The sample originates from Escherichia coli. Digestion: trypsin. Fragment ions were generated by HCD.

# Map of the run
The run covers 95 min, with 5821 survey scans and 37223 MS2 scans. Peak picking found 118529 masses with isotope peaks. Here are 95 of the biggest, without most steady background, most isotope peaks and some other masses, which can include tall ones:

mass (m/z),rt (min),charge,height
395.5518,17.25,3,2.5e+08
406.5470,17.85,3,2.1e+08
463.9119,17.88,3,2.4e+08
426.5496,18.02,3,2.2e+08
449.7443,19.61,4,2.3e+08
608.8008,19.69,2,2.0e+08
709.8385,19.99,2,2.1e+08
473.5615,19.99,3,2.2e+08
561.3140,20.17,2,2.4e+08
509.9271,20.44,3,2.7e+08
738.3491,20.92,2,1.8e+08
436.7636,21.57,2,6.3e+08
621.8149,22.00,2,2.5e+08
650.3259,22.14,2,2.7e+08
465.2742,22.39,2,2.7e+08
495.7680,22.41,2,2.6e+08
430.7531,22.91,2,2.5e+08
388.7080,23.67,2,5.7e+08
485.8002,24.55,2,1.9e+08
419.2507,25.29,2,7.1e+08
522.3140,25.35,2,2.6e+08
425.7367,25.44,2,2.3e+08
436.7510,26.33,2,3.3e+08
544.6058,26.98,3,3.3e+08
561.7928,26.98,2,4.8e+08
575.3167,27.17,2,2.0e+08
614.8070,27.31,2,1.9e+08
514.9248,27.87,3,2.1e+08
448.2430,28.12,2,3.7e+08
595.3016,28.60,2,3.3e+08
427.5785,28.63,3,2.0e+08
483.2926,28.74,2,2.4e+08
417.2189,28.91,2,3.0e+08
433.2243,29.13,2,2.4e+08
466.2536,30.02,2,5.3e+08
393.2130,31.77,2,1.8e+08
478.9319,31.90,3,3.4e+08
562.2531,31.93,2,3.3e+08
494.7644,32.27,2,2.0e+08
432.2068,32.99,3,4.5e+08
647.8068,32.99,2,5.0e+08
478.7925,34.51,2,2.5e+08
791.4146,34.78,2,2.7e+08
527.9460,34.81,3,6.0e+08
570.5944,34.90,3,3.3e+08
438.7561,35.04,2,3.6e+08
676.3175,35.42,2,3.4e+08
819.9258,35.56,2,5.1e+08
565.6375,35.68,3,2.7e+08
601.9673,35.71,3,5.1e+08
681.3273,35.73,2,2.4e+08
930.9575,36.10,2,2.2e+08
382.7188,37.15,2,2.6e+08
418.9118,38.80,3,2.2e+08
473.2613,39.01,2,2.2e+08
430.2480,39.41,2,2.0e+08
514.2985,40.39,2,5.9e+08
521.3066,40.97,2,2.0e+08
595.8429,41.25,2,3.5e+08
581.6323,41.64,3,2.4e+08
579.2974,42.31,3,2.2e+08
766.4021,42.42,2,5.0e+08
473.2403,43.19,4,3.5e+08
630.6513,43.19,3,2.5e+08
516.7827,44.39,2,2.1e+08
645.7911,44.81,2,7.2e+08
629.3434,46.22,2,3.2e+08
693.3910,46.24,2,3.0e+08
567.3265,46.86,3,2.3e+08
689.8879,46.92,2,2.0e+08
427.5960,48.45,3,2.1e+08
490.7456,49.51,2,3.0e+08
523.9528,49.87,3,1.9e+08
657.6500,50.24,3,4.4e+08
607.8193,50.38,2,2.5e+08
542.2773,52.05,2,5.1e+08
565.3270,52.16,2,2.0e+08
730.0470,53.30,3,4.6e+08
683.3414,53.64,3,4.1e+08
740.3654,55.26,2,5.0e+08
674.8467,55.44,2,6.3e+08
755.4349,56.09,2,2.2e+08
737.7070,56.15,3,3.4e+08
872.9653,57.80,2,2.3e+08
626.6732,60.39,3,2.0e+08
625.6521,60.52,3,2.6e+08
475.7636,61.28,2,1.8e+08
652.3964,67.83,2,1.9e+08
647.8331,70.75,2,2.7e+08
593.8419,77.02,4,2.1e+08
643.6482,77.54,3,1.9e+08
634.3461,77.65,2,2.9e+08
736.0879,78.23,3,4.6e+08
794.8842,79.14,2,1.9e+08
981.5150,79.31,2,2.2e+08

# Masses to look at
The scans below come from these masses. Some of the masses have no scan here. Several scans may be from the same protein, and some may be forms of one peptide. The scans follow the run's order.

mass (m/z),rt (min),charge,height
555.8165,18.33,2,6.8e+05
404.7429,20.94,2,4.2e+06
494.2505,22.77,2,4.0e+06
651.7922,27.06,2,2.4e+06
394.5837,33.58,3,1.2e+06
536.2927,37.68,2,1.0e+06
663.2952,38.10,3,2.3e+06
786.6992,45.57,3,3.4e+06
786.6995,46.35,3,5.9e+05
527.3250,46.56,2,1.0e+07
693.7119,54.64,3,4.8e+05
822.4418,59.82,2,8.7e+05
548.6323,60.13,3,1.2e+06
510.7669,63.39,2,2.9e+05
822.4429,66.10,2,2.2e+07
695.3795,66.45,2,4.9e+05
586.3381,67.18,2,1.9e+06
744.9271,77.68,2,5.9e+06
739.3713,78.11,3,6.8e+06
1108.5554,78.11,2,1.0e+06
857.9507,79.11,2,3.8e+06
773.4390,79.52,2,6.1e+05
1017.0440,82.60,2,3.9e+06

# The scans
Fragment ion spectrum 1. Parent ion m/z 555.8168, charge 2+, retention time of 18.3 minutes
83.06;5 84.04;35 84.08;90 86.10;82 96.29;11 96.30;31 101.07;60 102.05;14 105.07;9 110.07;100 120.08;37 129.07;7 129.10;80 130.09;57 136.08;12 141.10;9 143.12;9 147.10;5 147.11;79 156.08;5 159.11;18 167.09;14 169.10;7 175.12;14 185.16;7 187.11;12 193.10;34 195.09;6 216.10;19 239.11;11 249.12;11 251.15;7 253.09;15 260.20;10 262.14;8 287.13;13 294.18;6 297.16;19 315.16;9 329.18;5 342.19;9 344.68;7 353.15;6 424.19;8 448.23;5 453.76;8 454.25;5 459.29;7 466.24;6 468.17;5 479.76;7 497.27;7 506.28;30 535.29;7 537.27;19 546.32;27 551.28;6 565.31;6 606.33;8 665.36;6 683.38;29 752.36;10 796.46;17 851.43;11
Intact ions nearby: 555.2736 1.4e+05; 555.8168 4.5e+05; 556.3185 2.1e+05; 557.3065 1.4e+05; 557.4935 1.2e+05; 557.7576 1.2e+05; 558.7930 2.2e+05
Matched peaks: y1 147.11 | y2 260.20 | y4 459.29 | y5 546.32 | y6 683.38 | y6^2+ 342.19 | y7 796.46 | y9^2+ 506.28 | b2 187.11 | b3 315.16 | b5 565.31 | b8 851.43 | y1-H2O 129.10 | y1-NH3 130.09 | y6-H2O 665.36 | y8-H2O^2+ 453.76 | y8-NH3^2+ 454.25 | y9-H2O^2+ 497.27 | b2-H2O 169.10 | b3-H2O 297.16 | a2 159.11 | int. SQ 216.10 | int. LH 251.15 | int. SQA 287.13 | int. SQL 329.18 | int. HSQ 353.15 | int. HSQA 424.19 | imm(Q-NH3) 84.04 | imm(K-NH3) 84.08 | imm(L/I) 86.10 | imm(Q) 101.07 | imm(H) 110.07
First choice: VSQLHSQAIK
ID confidence: very strong, 99%
Source protein: RNA polymerase sigma factor FliA (fliA, P0AEM8)

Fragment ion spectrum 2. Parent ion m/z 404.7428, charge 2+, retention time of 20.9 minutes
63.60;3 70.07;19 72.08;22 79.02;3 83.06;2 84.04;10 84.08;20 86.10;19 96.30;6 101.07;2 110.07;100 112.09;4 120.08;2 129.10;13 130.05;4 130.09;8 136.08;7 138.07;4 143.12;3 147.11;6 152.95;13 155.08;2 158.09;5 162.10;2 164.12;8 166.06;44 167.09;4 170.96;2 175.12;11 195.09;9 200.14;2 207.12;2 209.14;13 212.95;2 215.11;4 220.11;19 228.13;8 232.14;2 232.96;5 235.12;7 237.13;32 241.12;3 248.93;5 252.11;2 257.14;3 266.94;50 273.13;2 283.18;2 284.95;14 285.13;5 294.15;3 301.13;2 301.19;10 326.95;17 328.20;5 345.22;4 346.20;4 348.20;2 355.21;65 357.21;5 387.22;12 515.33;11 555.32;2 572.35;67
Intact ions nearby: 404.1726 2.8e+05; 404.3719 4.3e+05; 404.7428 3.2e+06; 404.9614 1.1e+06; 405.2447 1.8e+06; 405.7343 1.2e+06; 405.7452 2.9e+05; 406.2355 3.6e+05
Matched peaks: y1 175.12 | y2 232.14 | y3 345.22 | y5 515.33 | y6 572.35 | y7^2+ 355.21 | b2 237.13 | b3 294.15 | y1-NH3 158.09 | y2-NH3 215.11 | y3-NH3 328.20 | y6-NH3 555.32 | a2 209.14 | int. HG-CO 167.09 | int. HG 195.09 | int. GGI 228.13 | int. HGG 252.11 | imm(V) 72.08 | imm(L/I) 86.10 | imm(H) 110.07 | imm(R-NH3) 112.09
First choice: VHGGILGR
ID confidence: very strong, 99%
Source protein: Bifunctional purine biosynthesis protein PurH (purH, Q8X611)

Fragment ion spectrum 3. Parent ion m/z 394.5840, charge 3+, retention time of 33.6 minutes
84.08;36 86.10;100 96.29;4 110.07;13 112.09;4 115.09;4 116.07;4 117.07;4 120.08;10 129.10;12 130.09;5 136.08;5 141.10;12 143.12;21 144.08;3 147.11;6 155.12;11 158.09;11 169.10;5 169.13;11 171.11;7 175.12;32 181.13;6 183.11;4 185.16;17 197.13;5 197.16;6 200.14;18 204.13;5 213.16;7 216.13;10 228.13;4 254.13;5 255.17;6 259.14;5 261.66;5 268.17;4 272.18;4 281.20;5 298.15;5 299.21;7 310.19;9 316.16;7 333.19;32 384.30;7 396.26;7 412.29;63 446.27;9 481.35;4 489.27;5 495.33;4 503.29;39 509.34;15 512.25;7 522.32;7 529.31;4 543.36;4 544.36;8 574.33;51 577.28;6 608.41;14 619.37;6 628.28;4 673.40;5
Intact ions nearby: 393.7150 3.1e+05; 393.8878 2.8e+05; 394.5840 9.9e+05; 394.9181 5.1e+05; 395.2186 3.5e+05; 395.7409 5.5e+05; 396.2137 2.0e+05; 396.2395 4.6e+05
Matched peaks: y1 175.12 | y3 333.19 | y4 446.27 | y5 503.29 | y6 574.33 | y7 673.40 | b2 200.14 | b3 299.21 | b4 412.29 | b5 509.34 | b5^2+ 255.17 | b6 608.41 | y1-NH3 158.09 | y2-NH3 259.14 | y3-NH3 316.16 | b2-NH3 183.11 | b3-H2O 281.20 | b3-H2O^2+ 141.10 | a4 384.30 | int. AV-CO 143.12 | int. PV-CO 169.13 | int. AV 171.11 | int. VI-CO 185.16 | int. PV 197.13 | int. VI 213.16 | int. VAG 228.13 | int. PVA 268.17 | imm(K-NH3) 84.08 | imm(L/I) 86.10 | imm(R-NH3) 112.09
First choice: KAVIPVAGLGTR
ID confidence: very strong, 99%
Source protein: UTP--glucose-1-phosphate uridylyltransferase (galU, P0AEP5)

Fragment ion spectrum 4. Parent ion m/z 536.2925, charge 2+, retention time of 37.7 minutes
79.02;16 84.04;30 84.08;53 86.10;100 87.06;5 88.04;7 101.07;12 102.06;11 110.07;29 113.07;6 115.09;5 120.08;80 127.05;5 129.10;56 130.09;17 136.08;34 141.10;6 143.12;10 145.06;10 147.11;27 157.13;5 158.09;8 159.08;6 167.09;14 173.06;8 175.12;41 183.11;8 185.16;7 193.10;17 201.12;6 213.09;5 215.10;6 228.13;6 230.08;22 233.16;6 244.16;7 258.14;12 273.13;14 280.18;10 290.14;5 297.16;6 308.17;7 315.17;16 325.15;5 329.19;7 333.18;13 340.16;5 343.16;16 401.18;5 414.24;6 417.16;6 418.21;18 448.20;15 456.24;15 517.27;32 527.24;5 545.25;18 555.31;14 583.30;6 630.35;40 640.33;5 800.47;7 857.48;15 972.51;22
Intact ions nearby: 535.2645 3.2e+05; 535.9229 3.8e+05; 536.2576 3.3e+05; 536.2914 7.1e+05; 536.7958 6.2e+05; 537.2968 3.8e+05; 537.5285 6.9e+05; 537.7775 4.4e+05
Matched peaks: y1 175.12 | y2 290.14 | y3 418.21 | y4 517.27 | y5 630.35 | y7 800.47 | y8 857.48 | y9 972.51 | b2 215.10 | b6 555.31 | y1-NH3 158.09 | y3-NH3 401.18 | int. GGL 228.13 | int. N[Deamidated]GG 230.08 | int. VQD 343.16 | int. LVQD 456.24 | imm(Q-NH3) 84.04 | imm(L/I) 86.10 | imm(D) 88.04 | imm(Q) 101.07
First choice: VN[Deamidated]GGLLVQDR
ID confidence: very strong, 99%
Source protein: Bifunctional purine biosynthesis protein PurH (purH, Q8X611)

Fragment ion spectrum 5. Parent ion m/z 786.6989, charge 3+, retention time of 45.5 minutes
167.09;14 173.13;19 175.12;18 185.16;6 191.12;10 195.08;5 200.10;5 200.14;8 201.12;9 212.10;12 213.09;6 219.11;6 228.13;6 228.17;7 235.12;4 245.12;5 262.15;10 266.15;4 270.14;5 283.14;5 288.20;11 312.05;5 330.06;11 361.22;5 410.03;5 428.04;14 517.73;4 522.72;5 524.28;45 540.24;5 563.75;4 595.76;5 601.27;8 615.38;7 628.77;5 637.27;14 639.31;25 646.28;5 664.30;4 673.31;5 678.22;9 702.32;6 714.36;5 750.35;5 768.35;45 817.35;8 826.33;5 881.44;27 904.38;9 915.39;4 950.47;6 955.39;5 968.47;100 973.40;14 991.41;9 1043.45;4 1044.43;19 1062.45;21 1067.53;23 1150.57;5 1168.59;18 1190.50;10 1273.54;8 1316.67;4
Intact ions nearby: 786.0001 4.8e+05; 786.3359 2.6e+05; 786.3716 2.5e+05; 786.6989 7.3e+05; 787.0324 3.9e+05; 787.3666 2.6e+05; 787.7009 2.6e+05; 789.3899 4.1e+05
Matched peaks: y1 175.12 | y2 262.15 | y3 361.22 | y4 524.28 | y5 639.31 | y6 768.35 | y7 881.44 | y8 968.47 | y9 1067.53 | y10 1168.59 | b2 219.11 | b5 601.27 | b6 702.32 | b7 817.35 | b8 904.38 | b9 991.41 | b10 1062.45 | b11 1190.50 | b11^2+ 595.76 | b12^2+ 646.28 | y2-NH3 245.12 | y6-H2O 750.35 | y10-H2O 1150.57 | b9-H2O 973.40 | b10-H2O 1044.43 | b10-H2O^2+ 522.72 | b12-H2O 1273.54 | b12-H2O^2+ 637.27 | a2 191.12 | int. TV-CO 173.13 | int. AQ 200.10 | int. TV 201.12
First choice: FASTH[Carbamidomethyl]TDSSAQTVSLEDYVSR
ID confidence: moderate, 65%
Close rivals: [Carbamidomethyl]-FASTHTDSSAQTVSLEDYVSR [very weak, 5%]
The site of the modification is ambiguous.
Source protein: Chaperone protein HtpG (htpG, P0A6Z5), if the peptide is right

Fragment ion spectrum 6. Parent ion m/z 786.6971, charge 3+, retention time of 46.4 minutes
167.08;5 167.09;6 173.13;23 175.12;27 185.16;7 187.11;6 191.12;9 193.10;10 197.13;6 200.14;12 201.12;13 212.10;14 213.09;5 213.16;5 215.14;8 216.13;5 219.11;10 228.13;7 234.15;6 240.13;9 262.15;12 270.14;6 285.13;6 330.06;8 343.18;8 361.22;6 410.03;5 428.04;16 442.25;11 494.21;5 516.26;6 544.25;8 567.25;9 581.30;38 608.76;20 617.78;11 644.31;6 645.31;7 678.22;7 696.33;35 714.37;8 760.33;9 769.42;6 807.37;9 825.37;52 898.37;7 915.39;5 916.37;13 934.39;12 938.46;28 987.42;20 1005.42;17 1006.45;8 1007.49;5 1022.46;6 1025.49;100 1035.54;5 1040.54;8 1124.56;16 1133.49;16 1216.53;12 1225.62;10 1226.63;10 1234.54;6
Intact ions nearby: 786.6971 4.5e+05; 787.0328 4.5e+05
Matched peaks: y1 175.12 | y2 262.15 | y3 361.22 | y5 696.33 | y6 825.37 | y7 938.46 | y8 1025.49 | y9 1124.56 | y10 1225.62 | b2 219.11 | b5 544.25 | b6 645.31 | b7 760.33 | b9 934.39 | b10 1005.42 | b11 1133.49 | b11^2+ 567.25 | b12 1234.54 | b12^2+ 617.78 | y6-H2O 807.37 | y8-H2O 1007.49 | b9-H2O 916.37 | b10-H2O 987.42 | b10-H2O^2+ 494.21 | b12-H2O 1216.53 | b12-H2O^2+ 608.76 | a2 191.12 | int. TV-CO 173.13 | int. VS 187.11 | int. TV 201.12 | y10 isotope 1226.63
First choice: FASTHTDSSAQTVSLED[Carbamidomethyl]YVSR
ID confidence: very weak, 35%
Source protein: Chaperone protein HtpG (htpG, P0A6Z5), if the peptide is right

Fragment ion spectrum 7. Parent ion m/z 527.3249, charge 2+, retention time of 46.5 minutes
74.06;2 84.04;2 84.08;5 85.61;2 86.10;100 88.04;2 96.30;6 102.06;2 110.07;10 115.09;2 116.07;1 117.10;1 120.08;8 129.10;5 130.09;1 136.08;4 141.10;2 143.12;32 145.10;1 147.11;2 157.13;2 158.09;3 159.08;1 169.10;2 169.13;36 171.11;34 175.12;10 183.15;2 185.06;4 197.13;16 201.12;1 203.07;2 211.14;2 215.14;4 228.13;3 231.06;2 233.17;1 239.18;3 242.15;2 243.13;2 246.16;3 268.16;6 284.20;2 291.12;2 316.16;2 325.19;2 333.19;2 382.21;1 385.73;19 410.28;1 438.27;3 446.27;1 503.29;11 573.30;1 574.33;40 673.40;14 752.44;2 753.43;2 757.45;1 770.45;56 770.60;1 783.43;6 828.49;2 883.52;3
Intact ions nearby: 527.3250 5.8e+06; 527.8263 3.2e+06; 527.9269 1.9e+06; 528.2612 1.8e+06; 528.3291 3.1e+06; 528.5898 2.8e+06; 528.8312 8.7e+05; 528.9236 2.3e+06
Compared with scan 3, the neutral mass is about 128.09 Da lighter. Shared peaks include scan 3's y1, y3, y4, y5, y6 and y7. Shifted by that mass: scan 3's b3 to 171.11 (b2 here), b4 to 284.20 (b3 here).
Matched peaks: y1 175.12 | y3 333.19 | y4 446.27 | y5 503.29 | y6 574.33 | y7 673.40 | y8 770.45 | y8^2+ 385.73 | b2 171.11 | b3 284.20 | y1-NH3 158.09 | y3-NH3 316.16 | y8-H2O 752.44 | y8-NH3 753.43 | a2 143.12 | int. GT 159.08 | int. PV-CO 169.13 | int. IP-CO 183.15 | int. PV 197.13 | int. IP 211.14 | int. VAG 228.13 | int. AGL 242.15 | int. PVA 268.16 | int. PVAG 325.19 | int. PVAGL 438.27 | imm(T) 74.06 | imm(L/I) 86.10
First choice: AVIPVAGLGTR
ID confidence: very strong, 99%
Source protein: UTP--glucose-1-phosphate uridylyltransferase (galU, P0AEP5)

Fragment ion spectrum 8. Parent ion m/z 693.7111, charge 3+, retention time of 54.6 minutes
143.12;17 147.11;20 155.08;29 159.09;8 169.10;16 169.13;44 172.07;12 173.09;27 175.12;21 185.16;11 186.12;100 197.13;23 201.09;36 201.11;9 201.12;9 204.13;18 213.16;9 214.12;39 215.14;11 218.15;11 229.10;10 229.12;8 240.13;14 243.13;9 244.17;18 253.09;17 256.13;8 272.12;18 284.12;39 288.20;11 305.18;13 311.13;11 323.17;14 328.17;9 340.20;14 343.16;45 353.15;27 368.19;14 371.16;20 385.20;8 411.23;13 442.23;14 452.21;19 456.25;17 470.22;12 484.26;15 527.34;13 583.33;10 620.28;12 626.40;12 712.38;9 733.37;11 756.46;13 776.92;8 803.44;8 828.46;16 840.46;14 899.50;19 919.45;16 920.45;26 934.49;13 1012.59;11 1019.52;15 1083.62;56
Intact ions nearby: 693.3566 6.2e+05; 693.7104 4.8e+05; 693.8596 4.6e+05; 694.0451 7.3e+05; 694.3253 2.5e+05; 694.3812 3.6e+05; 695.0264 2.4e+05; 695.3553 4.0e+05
Matched peaks: y1 147.11 | y2 244.17 | y7 756.46 | y10 1083.62 | y15^2+ 776.92 | b2 214.12 | b3 343.16 | b4 456.25 | y16-H2O^2+ 803.44 | a2 186.12 | int. PGE 284.12 | int. VPM 328.17 | int. PGES 371.16 | int. PGESV 470.22 | int. PMVGV 484.26 | int. PMVGVV 583.33
First choice: [Carbamidomethyl]-GVELAPGESVPMVGVVEKPK
ID confidence: weak, 40%
Source protein: UTP--glucose-1-phosphate uridylyltransferase (galU, P0AEP5), if the peptide is right

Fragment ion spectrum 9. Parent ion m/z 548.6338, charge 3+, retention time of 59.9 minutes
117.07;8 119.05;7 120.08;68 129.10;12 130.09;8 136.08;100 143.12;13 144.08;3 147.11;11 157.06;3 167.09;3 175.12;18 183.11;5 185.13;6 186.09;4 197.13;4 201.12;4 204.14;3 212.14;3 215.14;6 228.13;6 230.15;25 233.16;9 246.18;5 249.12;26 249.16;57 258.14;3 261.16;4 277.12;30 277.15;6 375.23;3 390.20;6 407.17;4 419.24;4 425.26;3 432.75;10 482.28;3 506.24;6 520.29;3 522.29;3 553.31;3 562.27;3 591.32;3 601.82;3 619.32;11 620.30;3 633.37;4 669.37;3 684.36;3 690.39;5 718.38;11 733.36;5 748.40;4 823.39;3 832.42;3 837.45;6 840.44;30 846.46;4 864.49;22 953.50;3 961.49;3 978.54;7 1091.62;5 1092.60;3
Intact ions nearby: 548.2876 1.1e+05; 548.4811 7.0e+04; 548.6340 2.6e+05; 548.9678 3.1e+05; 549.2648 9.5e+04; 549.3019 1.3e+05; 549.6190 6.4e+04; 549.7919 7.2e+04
Matched peaks: y1 147.11 | y2 246.18 | y7 864.49 | y7^2+ 432.75 | y8 978.54 | y9 1091.62 | b2 277.15 | y1-H2O 129.10 | y1-NH3 130.09 | a2 249.16 | int. LN 228.13 | int. IF-CO 233.16 | int. FE-CO 249.12 | int. IF 261.16 | int. FE 277.12 | int. IFE 390.20 | int. PDH[Carbamidomethyl] 407.17 | int. PDH[Carbamidomethyl]V 506.24 | int. PDH[Carbamidomethyl]VL 619.32 | int. PDH[Carbamidomethyl]VLV 718.38 | imm(F) 120.08 | imm(Y) 136.08
First choice: YIFELNPDH[Carbamidomethyl]VLVK
ID confidence: weak, 60%
Close rivals: YIFELNPD[Carbamidomethyl]HVLVK [very weak, 10%]
The site of the modification is ambiguous.
Source protein: Chaperone protein HtpG (htpG, P0A6Z5), if the peptide is right

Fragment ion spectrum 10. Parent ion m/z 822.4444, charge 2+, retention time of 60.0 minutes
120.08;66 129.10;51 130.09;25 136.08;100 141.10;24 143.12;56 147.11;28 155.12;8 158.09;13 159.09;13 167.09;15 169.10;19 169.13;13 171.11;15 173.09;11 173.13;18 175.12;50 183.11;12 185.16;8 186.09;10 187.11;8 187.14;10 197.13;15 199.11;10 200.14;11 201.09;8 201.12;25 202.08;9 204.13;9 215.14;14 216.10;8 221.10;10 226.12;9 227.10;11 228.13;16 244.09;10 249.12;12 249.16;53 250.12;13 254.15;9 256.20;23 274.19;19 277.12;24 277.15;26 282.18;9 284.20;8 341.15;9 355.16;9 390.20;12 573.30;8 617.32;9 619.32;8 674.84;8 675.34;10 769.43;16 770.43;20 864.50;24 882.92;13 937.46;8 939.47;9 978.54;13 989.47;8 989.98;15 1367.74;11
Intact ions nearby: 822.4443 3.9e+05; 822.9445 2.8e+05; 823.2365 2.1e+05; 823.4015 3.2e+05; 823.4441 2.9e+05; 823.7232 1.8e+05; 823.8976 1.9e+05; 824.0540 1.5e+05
Matched peaks: y1 147.11 | y7 864.50 | y8 978.54 | y11 1367.74 | b2 277.15 | y1-H2O 129.10 | y1-NH3 130.09 | a2 249.16 | int. IFE 390.20 | int. PDH[Carbamidomethyl]VL 619.32 | imm(F) 120.08 | imm(Y) 136.08
First choice: YIFELNPDH[Carbamidomethyl]VLVK
ID confidence: very weak, 35%
Source protein: Chaperone protein HtpG (htpG, P0A6Z5), if the peptide is right

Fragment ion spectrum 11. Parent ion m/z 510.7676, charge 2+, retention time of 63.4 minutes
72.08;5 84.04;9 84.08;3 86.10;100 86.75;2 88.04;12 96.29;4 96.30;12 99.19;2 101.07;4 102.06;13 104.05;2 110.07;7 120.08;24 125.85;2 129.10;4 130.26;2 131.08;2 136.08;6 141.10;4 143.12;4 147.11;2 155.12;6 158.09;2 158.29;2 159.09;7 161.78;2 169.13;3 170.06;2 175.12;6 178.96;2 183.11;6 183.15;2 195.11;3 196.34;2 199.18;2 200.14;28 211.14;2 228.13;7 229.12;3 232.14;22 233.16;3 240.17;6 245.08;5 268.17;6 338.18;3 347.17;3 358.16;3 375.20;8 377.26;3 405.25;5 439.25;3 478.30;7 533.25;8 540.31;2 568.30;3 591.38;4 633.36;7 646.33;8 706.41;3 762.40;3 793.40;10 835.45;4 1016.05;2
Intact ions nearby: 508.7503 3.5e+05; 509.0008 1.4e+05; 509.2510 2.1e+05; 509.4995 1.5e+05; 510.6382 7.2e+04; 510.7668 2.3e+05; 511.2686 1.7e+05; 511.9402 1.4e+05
Matched peaks: y1 175.12 | y2 232.14 | y3 347.17 | y4 533.25 | y5 646.33 | y6 793.40 | b2 228.13 | b3 375.20 | y1-NH3 158.09 | a2 200.14 | imm(L/I) 86.10 | imm(D) 88.04 | imm(F) 120.08 | imm(W) 159.09
First choice: NLFLWDGR
ID confidence: very strong, 99%
Source protein: Biosynthetic peptidoglycan transglycosylase (mtgA, Q8X9I1)

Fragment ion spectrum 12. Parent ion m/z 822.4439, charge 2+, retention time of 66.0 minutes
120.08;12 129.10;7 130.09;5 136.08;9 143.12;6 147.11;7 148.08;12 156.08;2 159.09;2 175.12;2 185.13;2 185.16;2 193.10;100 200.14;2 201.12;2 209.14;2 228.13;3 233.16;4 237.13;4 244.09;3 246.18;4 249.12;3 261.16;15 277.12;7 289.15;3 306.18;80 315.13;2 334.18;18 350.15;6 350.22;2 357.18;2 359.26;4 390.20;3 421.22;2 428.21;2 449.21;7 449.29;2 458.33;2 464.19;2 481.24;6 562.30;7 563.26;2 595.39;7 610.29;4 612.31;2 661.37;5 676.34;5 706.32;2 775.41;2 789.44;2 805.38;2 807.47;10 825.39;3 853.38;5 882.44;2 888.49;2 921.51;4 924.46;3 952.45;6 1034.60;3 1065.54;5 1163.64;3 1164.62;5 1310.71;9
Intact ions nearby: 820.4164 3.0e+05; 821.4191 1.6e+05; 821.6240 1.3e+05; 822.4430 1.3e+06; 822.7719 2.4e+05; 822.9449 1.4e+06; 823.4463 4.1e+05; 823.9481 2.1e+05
Matched peaks: y1 147.11 | y2 246.18 | y3 359.26 | y4 458.33 | y5 595.39 | y7 807.47 | y8 921.51 | y9 1034.60 | y10 1163.64 | y11 1310.71 | b2 334.18 | b3 481.24 | b4 610.29 | y1-H2O 129.10 | y1-NH3 130.09 | a1 193.10 | a2 306.18 | int. LN-CO 200.14 | int. HV-CO 209.14 | int. LN 228.13 | int. IF-CO 233.16 | int. HV 237.13 | int. FE-CO 249.12 | int. IF 261.16 | int. FE 277.12 | int. PDH 350.15 | int. HVL 350.22 | int. ELN 357.18 | int. IFE 390.20 | int. PDHV 449.21 | int. HVLV 449.29 | int. NPDH 464.19 | int. PDHVL 562.30 | int. PDHVLV 661.37 | imm(F) 120.08 | imm(Y) 136.08
First choice: [Carbamidomethyl]-YIFELNPDHVLVK
ID confidence: moderate, 75%
Source protein: Chaperone protein HtpG (htpG, P0A6Z5), if the peptide is right

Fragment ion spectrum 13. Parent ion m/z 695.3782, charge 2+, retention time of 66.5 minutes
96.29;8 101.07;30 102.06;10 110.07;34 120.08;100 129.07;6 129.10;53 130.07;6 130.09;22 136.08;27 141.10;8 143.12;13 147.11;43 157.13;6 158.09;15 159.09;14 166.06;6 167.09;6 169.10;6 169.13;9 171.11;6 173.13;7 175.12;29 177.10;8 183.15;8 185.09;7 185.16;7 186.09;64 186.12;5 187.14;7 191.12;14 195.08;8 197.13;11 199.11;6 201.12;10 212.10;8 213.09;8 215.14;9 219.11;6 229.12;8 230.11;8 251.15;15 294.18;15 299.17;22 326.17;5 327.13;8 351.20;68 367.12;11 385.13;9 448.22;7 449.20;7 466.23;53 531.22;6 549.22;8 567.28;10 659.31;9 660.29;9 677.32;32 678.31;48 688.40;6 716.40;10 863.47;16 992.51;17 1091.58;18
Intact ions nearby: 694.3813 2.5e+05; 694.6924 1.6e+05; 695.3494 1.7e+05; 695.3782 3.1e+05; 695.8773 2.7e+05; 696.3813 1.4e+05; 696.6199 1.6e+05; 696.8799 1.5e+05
Matched peaks: y1 175.12 | y7 716.40 | y8 863.47 | y9 992.51 | y10 1091.58 | b1 129.07 | b2 186.09 | b3 299.17 | a1 101.07 | a2 158.09 | imm(E) 102.06 | imm(F) 120.08
First choice: [Carbamidomethyl]-AGIVEFAQALSAR
ID confidence: moderate, 80%
Source protein: Bifunctional purine biosynthesis protein PurH (purH, Q8X611), if the peptide is right

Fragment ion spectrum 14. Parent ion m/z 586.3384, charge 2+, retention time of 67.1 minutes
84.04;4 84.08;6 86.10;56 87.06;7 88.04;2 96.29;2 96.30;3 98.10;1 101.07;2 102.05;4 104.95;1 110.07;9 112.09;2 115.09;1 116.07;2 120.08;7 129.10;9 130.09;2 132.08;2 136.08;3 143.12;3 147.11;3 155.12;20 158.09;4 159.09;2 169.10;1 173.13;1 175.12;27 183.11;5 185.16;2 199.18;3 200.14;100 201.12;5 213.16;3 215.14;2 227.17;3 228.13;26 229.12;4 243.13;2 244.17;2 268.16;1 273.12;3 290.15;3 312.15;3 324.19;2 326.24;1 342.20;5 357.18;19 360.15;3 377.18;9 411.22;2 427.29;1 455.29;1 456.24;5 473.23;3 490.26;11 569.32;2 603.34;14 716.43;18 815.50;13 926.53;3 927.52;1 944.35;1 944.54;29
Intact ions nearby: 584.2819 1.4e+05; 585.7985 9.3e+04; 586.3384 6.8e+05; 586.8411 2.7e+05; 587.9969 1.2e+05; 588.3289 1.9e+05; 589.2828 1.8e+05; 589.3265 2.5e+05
Matched peaks: y1 175.12 | y2 290.15 | y3 377.18 | y4 490.26 | y5 603.34 | y6 716.43 | y7 815.50 | y8 944.54 | b2 228.13 | b3 357.18 | b4 456.24 | b5 569.32 | y1-NH3 158.09 | y2-NH3 273.12 | y3-NH3 360.15 | y4-NH3 473.23 | y8-H2O 926.53 | y8-NH3 927.52 | a1 87.06 | a2 200.14 | int. LS-CO 173.13 | int. LS-H2O 183.11 | int. VL-CO 185.16 | int. LL-CO 199.18 | int. LS 201.12 | int. VL 213.16 | int. IE-CO 215.14 | int. LL 227.17 | int. EV 229.12 | int. IE 243.13 | int. IEV-H2O 324.19 | int. VLL 326.24 | int. IEV 342.20 | int. LLLS 427.29 | int. IEVL 455.29 | imm(E-H2O) 84.04 | imm(L/I) 86.10 | imm(D) 88.04 | imm(E) 102.05 | imm(R-NH3) 112.09
First choice: [Carbamidomethyl]-GIEVLLLSDR
ID confidence: moderate, 70%
Source protein: Chaperone protein HtpG (htpG, P0A6Z5), if the peptide is right

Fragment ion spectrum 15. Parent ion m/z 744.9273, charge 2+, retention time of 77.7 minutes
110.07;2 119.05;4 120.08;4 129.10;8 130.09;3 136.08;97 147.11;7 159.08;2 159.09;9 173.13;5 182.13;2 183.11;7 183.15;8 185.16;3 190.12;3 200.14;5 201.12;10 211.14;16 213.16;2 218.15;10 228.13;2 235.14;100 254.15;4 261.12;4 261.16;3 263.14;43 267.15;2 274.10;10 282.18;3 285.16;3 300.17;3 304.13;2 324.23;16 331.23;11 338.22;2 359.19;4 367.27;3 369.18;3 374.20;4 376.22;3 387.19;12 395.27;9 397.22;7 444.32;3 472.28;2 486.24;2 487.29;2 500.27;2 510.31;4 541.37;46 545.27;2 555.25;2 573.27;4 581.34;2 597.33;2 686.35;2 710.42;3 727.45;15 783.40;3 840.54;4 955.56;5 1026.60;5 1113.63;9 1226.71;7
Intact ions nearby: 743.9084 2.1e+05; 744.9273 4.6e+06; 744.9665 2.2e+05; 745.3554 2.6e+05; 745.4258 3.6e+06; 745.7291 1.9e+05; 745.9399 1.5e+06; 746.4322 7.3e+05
Matched peaks: y1 147.11 | y2 218.15 | y3 331.23 | y4 444.32 | y5 541.37 | y6 727.45 | y7 840.54 | y8 955.56 | y9 1026.60 | y10 1113.63 | y11 1226.71 | b2 263.14 | b3 376.22 | y1-H2O 129.10 | y1-NH3 130.09 | y2-H2O 200.14 | y2-NH3 201.12 | y6-NH3 710.42 | a2 235.14 | int. SA 159.08 | int. PL-CO 183.15 | int. VL-CO 185.16 | int. PL 211.14 | int. VL 213.16 | int. SAD 274.10 | int. IW 300.17 | int. PLL 324.23 | int. LSAD 387.19 | int. PLLA 395.27 | int. IWP 397.22 | int. ADIW 486.24 | int. IWPL 510.31 | imm(Y) 136.08 | imm(W) 159.09
First choice: YVLSADIWPLLAK
ID confidence: very strong, 99%
Source protein: UTP--glucose-1-phosphate uridylyltransferase (galU, P0AEP5)

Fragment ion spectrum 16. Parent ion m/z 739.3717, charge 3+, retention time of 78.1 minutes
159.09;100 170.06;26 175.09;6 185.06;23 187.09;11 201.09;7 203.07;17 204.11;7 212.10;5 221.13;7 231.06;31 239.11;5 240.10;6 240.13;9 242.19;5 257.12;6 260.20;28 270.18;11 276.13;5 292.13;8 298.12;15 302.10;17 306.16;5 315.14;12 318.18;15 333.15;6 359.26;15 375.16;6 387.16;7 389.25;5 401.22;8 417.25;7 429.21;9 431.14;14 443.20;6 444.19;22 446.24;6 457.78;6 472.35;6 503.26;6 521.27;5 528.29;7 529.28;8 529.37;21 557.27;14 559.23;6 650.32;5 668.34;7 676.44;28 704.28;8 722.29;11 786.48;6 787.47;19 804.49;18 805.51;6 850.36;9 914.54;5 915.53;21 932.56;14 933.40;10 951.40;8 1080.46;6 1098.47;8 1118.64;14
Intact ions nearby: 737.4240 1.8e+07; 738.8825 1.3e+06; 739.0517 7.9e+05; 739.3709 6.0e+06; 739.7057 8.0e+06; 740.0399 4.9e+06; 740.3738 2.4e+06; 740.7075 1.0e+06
Matched peaks: y2 260.20 | y3 359.26 | y4 472.35 | y5 529.37 | y6 676.44 | y7 804.49 | y8 932.56 | y9 1118.64 | b2 231.06 | b3 302.10 | b4 431.14 | b5 559.23 | b6 722.29 | b7 850.36 | b8 951.40 | b9 1098.47 | y2-H2O 242.19 | y7-NH3 787.47 | y8-NH3 915.53 | b6-H2O 704.28 | b8-H2O 933.40 | b9-H2O 1080.46 | a2 203.07 | int. AE 201.09 | int. QQ 257.12 | int. GLV 270.18 | int. QF 276.13 | int. YQ 292.13 | int. WQ 315.14 | int. FGL 318.18 | int. QFG 333.15 | int. FGLV 417.25 | int. WQQ 443.20 | int. QFGL 446.24 | int. KYQT 521.27 | imm(W) 159.09
First choice: DDAEKYQTFWQQFGLVLK
ID confidence: very strong, 99%
Source protein: Chaperone protein HtpG (htpG, P0A6Z5)

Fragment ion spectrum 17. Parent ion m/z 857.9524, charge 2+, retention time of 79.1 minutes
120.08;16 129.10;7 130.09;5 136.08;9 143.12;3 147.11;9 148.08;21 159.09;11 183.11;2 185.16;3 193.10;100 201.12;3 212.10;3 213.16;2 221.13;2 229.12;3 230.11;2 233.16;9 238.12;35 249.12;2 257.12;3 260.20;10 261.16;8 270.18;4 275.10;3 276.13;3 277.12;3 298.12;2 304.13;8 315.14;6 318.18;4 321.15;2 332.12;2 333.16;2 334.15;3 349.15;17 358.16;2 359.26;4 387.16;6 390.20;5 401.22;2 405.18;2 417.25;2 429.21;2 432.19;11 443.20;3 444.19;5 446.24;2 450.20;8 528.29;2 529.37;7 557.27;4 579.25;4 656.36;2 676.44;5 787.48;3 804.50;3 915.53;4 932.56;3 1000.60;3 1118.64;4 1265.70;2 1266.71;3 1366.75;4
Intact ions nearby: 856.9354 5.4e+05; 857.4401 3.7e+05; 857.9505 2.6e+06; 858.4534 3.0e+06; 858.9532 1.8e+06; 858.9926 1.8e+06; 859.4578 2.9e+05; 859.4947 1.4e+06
Against scan 16, the neutral mass is about 501.20 Da lighter. Shared peaks include that scan's y2, y3, y5, y6, y7, y8 and y9. Shifted by that mass: that scan's b7 to 349.15 (b2 here), b8 to 450.20 (b3 here).
Matched peaks: y1 147.11 | y2 260.20 | y3 359.26 | y5 529.37 | y6 676.44 | y7 804.50 | y8 932.56 | y9 1118.64 | y10 1265.70 | y11 1366.75 | b2 349.15 | b3 450.20 | y1-H2O 129.10 | y1-NH3 130.09 | y7-NH3 787.48 | y8-NH3 915.53 | b2-NH3 332.12 | b3-H2O 432.19 | b4-H2O 579.25 | a1 193.10 | a2 321.15 | int. LV-CO 185.16 | int. QT-H2O 212.10 | int. LV 213.16 | int. TF-CO 221.13 | int. QT 230.11 | int. TF 249.12 | int. QQ 257.12 | int. GLV 270.18 | int. QF 276.13 | int. WQ 315.14 | int. FGL 318.18 | int. QFG 333.16 | int. FW 334.15 | int. FGLV 417.25 | int. WQQ 443.20 | int. QFGL 446.24 | imm(F) 120.08 | imm(Y) 136.08 | imm(W) 159.09 | y10 isotope 1266.71
First choice: [Carbamidomethyl]-YQTFWQQFGLVLK
ID confidence: moderate, 70%
Source protein: Chaperone protein HtpG (htpG, P0A6Z5), if the peptide is right

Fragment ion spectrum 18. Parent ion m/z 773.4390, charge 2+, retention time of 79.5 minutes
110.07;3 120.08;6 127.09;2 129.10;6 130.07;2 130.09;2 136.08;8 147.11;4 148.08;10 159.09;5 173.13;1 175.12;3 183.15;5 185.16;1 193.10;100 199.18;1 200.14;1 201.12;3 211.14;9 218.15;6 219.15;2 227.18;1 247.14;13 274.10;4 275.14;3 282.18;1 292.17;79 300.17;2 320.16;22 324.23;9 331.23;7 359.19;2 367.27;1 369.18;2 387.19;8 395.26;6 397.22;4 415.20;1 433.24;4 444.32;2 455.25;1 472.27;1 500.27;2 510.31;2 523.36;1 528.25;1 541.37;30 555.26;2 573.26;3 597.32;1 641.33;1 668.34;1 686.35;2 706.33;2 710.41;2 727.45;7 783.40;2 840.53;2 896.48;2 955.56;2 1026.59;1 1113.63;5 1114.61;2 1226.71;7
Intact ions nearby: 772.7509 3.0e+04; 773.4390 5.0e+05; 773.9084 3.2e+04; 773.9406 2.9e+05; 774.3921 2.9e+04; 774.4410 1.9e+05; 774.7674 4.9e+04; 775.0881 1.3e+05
Compared with scan 15, the neutral mass is about 57.02 Da heavier. Recurring here: that scan's y4, y5, y6, y7, y8, y9, y10 and y11. Shifted by that mass: scan 15's b2 to 320.16, b3 to 433.24.
Matched peaks: y1 147.11 | y2 218.15 | y3 331.23 | y4 444.32 | y5 541.37 | y6 727.45 | y7 840.53 | y8 955.56 | y9 1026.59 | y10 1113.63 | y11 1226.71 | b2 320.16 | b3 433.24 | b6 706.33 | y1-H2O 129.10 | y1-NH3 130.09 | y2-H2O 200.14 | y2-NH3 201.12 | a1 193.10 | a2 292.17 | int. PL-CO 183.15 | int. LL-CO 199.18 | int. PL 211.14 | int. LL 227.18 | int. SAD 274.10 | int. IW 300.17 | int. PLL 324.23 | int. LSAD 387.19 | int. PLLA 395.26 | int. IWP 397.22 | int. DIW 415.20 | int. IWPL 510.31 | imm(Y) 136.08 | imm(W) 159.09
First choice: [Carbamidomethyl]-YVLSADIWPLLAK
ID confidence: moderate, 75%
Source protein: UTP--glucose-1-phosphate uridylyltransferase (galU, P0AEP5), if the peptide is right

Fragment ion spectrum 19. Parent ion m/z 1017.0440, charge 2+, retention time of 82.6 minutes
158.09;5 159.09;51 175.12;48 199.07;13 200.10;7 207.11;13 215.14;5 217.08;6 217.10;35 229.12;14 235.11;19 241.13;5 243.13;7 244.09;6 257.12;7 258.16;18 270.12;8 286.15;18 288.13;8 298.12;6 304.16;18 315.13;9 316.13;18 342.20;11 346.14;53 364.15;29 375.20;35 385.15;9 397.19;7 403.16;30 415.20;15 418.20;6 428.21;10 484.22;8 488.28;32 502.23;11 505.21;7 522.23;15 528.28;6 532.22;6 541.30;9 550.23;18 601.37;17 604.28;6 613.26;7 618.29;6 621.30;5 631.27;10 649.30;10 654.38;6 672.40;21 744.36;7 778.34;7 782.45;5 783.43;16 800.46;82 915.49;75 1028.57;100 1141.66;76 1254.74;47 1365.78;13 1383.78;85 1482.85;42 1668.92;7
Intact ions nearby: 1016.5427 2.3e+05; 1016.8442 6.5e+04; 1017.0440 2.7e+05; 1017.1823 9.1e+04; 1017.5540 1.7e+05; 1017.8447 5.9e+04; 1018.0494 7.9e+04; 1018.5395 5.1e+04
Matched peaks: y1 175.12 | y2 304.16 | y3 375.20 | y4 488.28 | y5 601.37 | y6 672.40 | y7 800.46 | y8 915.49 | y9 1028.57 | y10 1141.66 | y11 1254.74 | y12 1383.78 | y13 1482.85 | y14 1668.92 | b2 235.11 | b3 364.15 | b4 550.23 | b5 649.30 | b6 778.34 | y1-NH3 158.09 | y7-H2O 782.45 | y7-NH3 783.43 | y12-H2O 1365.78 | b2-H2O 217.10 | b3-H2O 346.14 | b4-H2O 532.22 | a2 207.11 | a4 522.23 | a5 621.30 | int. SE-H2O 199.07 | int. QA 200.10 | int. EL-CO 215.14 | int. SE 217.08 | int. VE 229.12 | int. EL 243.13 | int. DQ 244.09 | int. WV-CO 258.16 | int. WV 286.15 | int. EW-CO 288.13 | int. EW-H2O 298.12 | int. DQA 315.13 | int. EW 316.13 | int. VEL 342.20 | int. SEW-H2O 385.15 | int. EWV-H2O 397.19 | int. SEW 403.16 | int. EWV 415.20 | int. LDQA 428.21 | int. SEWV 502.23 | int. WVEL 528.28 | imm(W) 159.09
First choice: FSEWVELLLDQALLAER as its M+1 isotope
ID confidence: very strong, 99%
Source protein: Chaperone protein HtpG (htpG, P0A6Z5)

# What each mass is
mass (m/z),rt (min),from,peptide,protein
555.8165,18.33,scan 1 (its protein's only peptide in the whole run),VSQLHSQAIK,fliA (rests on one peptide)
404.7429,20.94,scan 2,VHGGILGR,purH
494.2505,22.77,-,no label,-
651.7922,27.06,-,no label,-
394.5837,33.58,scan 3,KAVIPVAGLGTR,galU
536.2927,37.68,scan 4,VN[Deamidated]GGLLVQDR,purH
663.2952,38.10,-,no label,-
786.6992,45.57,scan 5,FASTH[Carbamidomethyl]TDSSAQTVSLEDYVSR (uncertain),"htpG, if the peptide is right"
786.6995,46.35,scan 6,FASTHTDSSAQTVSLED[Carbamidomethyl]YVSR (only a guess),"htpG, if the peptide is right"
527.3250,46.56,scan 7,AVIPVAGLGTR,galU
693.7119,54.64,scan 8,[Carbamidomethyl]-GVELAPGESVPMVGVVEKPK (only a guess),"galU, if the peptide is right"
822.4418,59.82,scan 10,YIFELNPDH[Carbamidomethyl]VLVK (only a guess),"htpG, if the peptide is right"
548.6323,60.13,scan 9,YIFELNPDH[Carbamidomethyl]VLVK (uncertain),"htpG, if the peptide is right"
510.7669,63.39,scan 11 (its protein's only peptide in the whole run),NLFLWDGR,mtgA (rests on one peptide)
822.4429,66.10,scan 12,[Carbamidomethyl]-YIFELNPDHVLVK (uncertain),"htpG, if the peptide is right"
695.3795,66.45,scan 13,[Carbamidomethyl]-AGIVEFAQALSAR (uncertain),"purH, if the peptide is right"
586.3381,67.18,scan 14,[Carbamidomethyl]-GIEVLLLSDR (uncertain),"htpG, if the peptide is right"
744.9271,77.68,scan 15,YVLSADIWPLLAK,galU
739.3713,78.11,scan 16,DDAEKYQTFWQQFGLVLK,htpG
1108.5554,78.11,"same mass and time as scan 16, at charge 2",DDAEKYQTFWQQFGLVLK,htpG
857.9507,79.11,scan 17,[Carbamidomethyl]-YQTFWQQFGLVLK (uncertain),"htpG, if the peptide is right"
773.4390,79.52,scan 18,[Carbamidomethyl]-YVLSADIWPLLAK (uncertain),"galU, if the peptide is right"
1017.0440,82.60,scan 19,FSEWVELLLDQALLAER as its M+1 isotope,htpG

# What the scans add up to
- Scans 2 and 4: 2 peptides of Bifunctional purine biosynthesis protein PurH (purH, Q8X611). These scans cover residues 75-82 and 382-391 of its 529 residues. Scan 13 may belong here too.
- Scans 3, 7 and 15: 3 peptides of UTP--glucose-1-phosphate uridylyltransferase (galU, P0AEP5). These scans cover residues 10-21 and 218-230 of its 302 residues. Scans 8 and 18 may belong here too.
- Scans 16 and 19: 2 peptides of Chaperone protein HtpG (htpG, P0A6Z5). These scans cover residues 366-383 and 589-605 of its 624 residues. Scans 5, 6, 9, 10, 12, 14 and 17 may belong here too.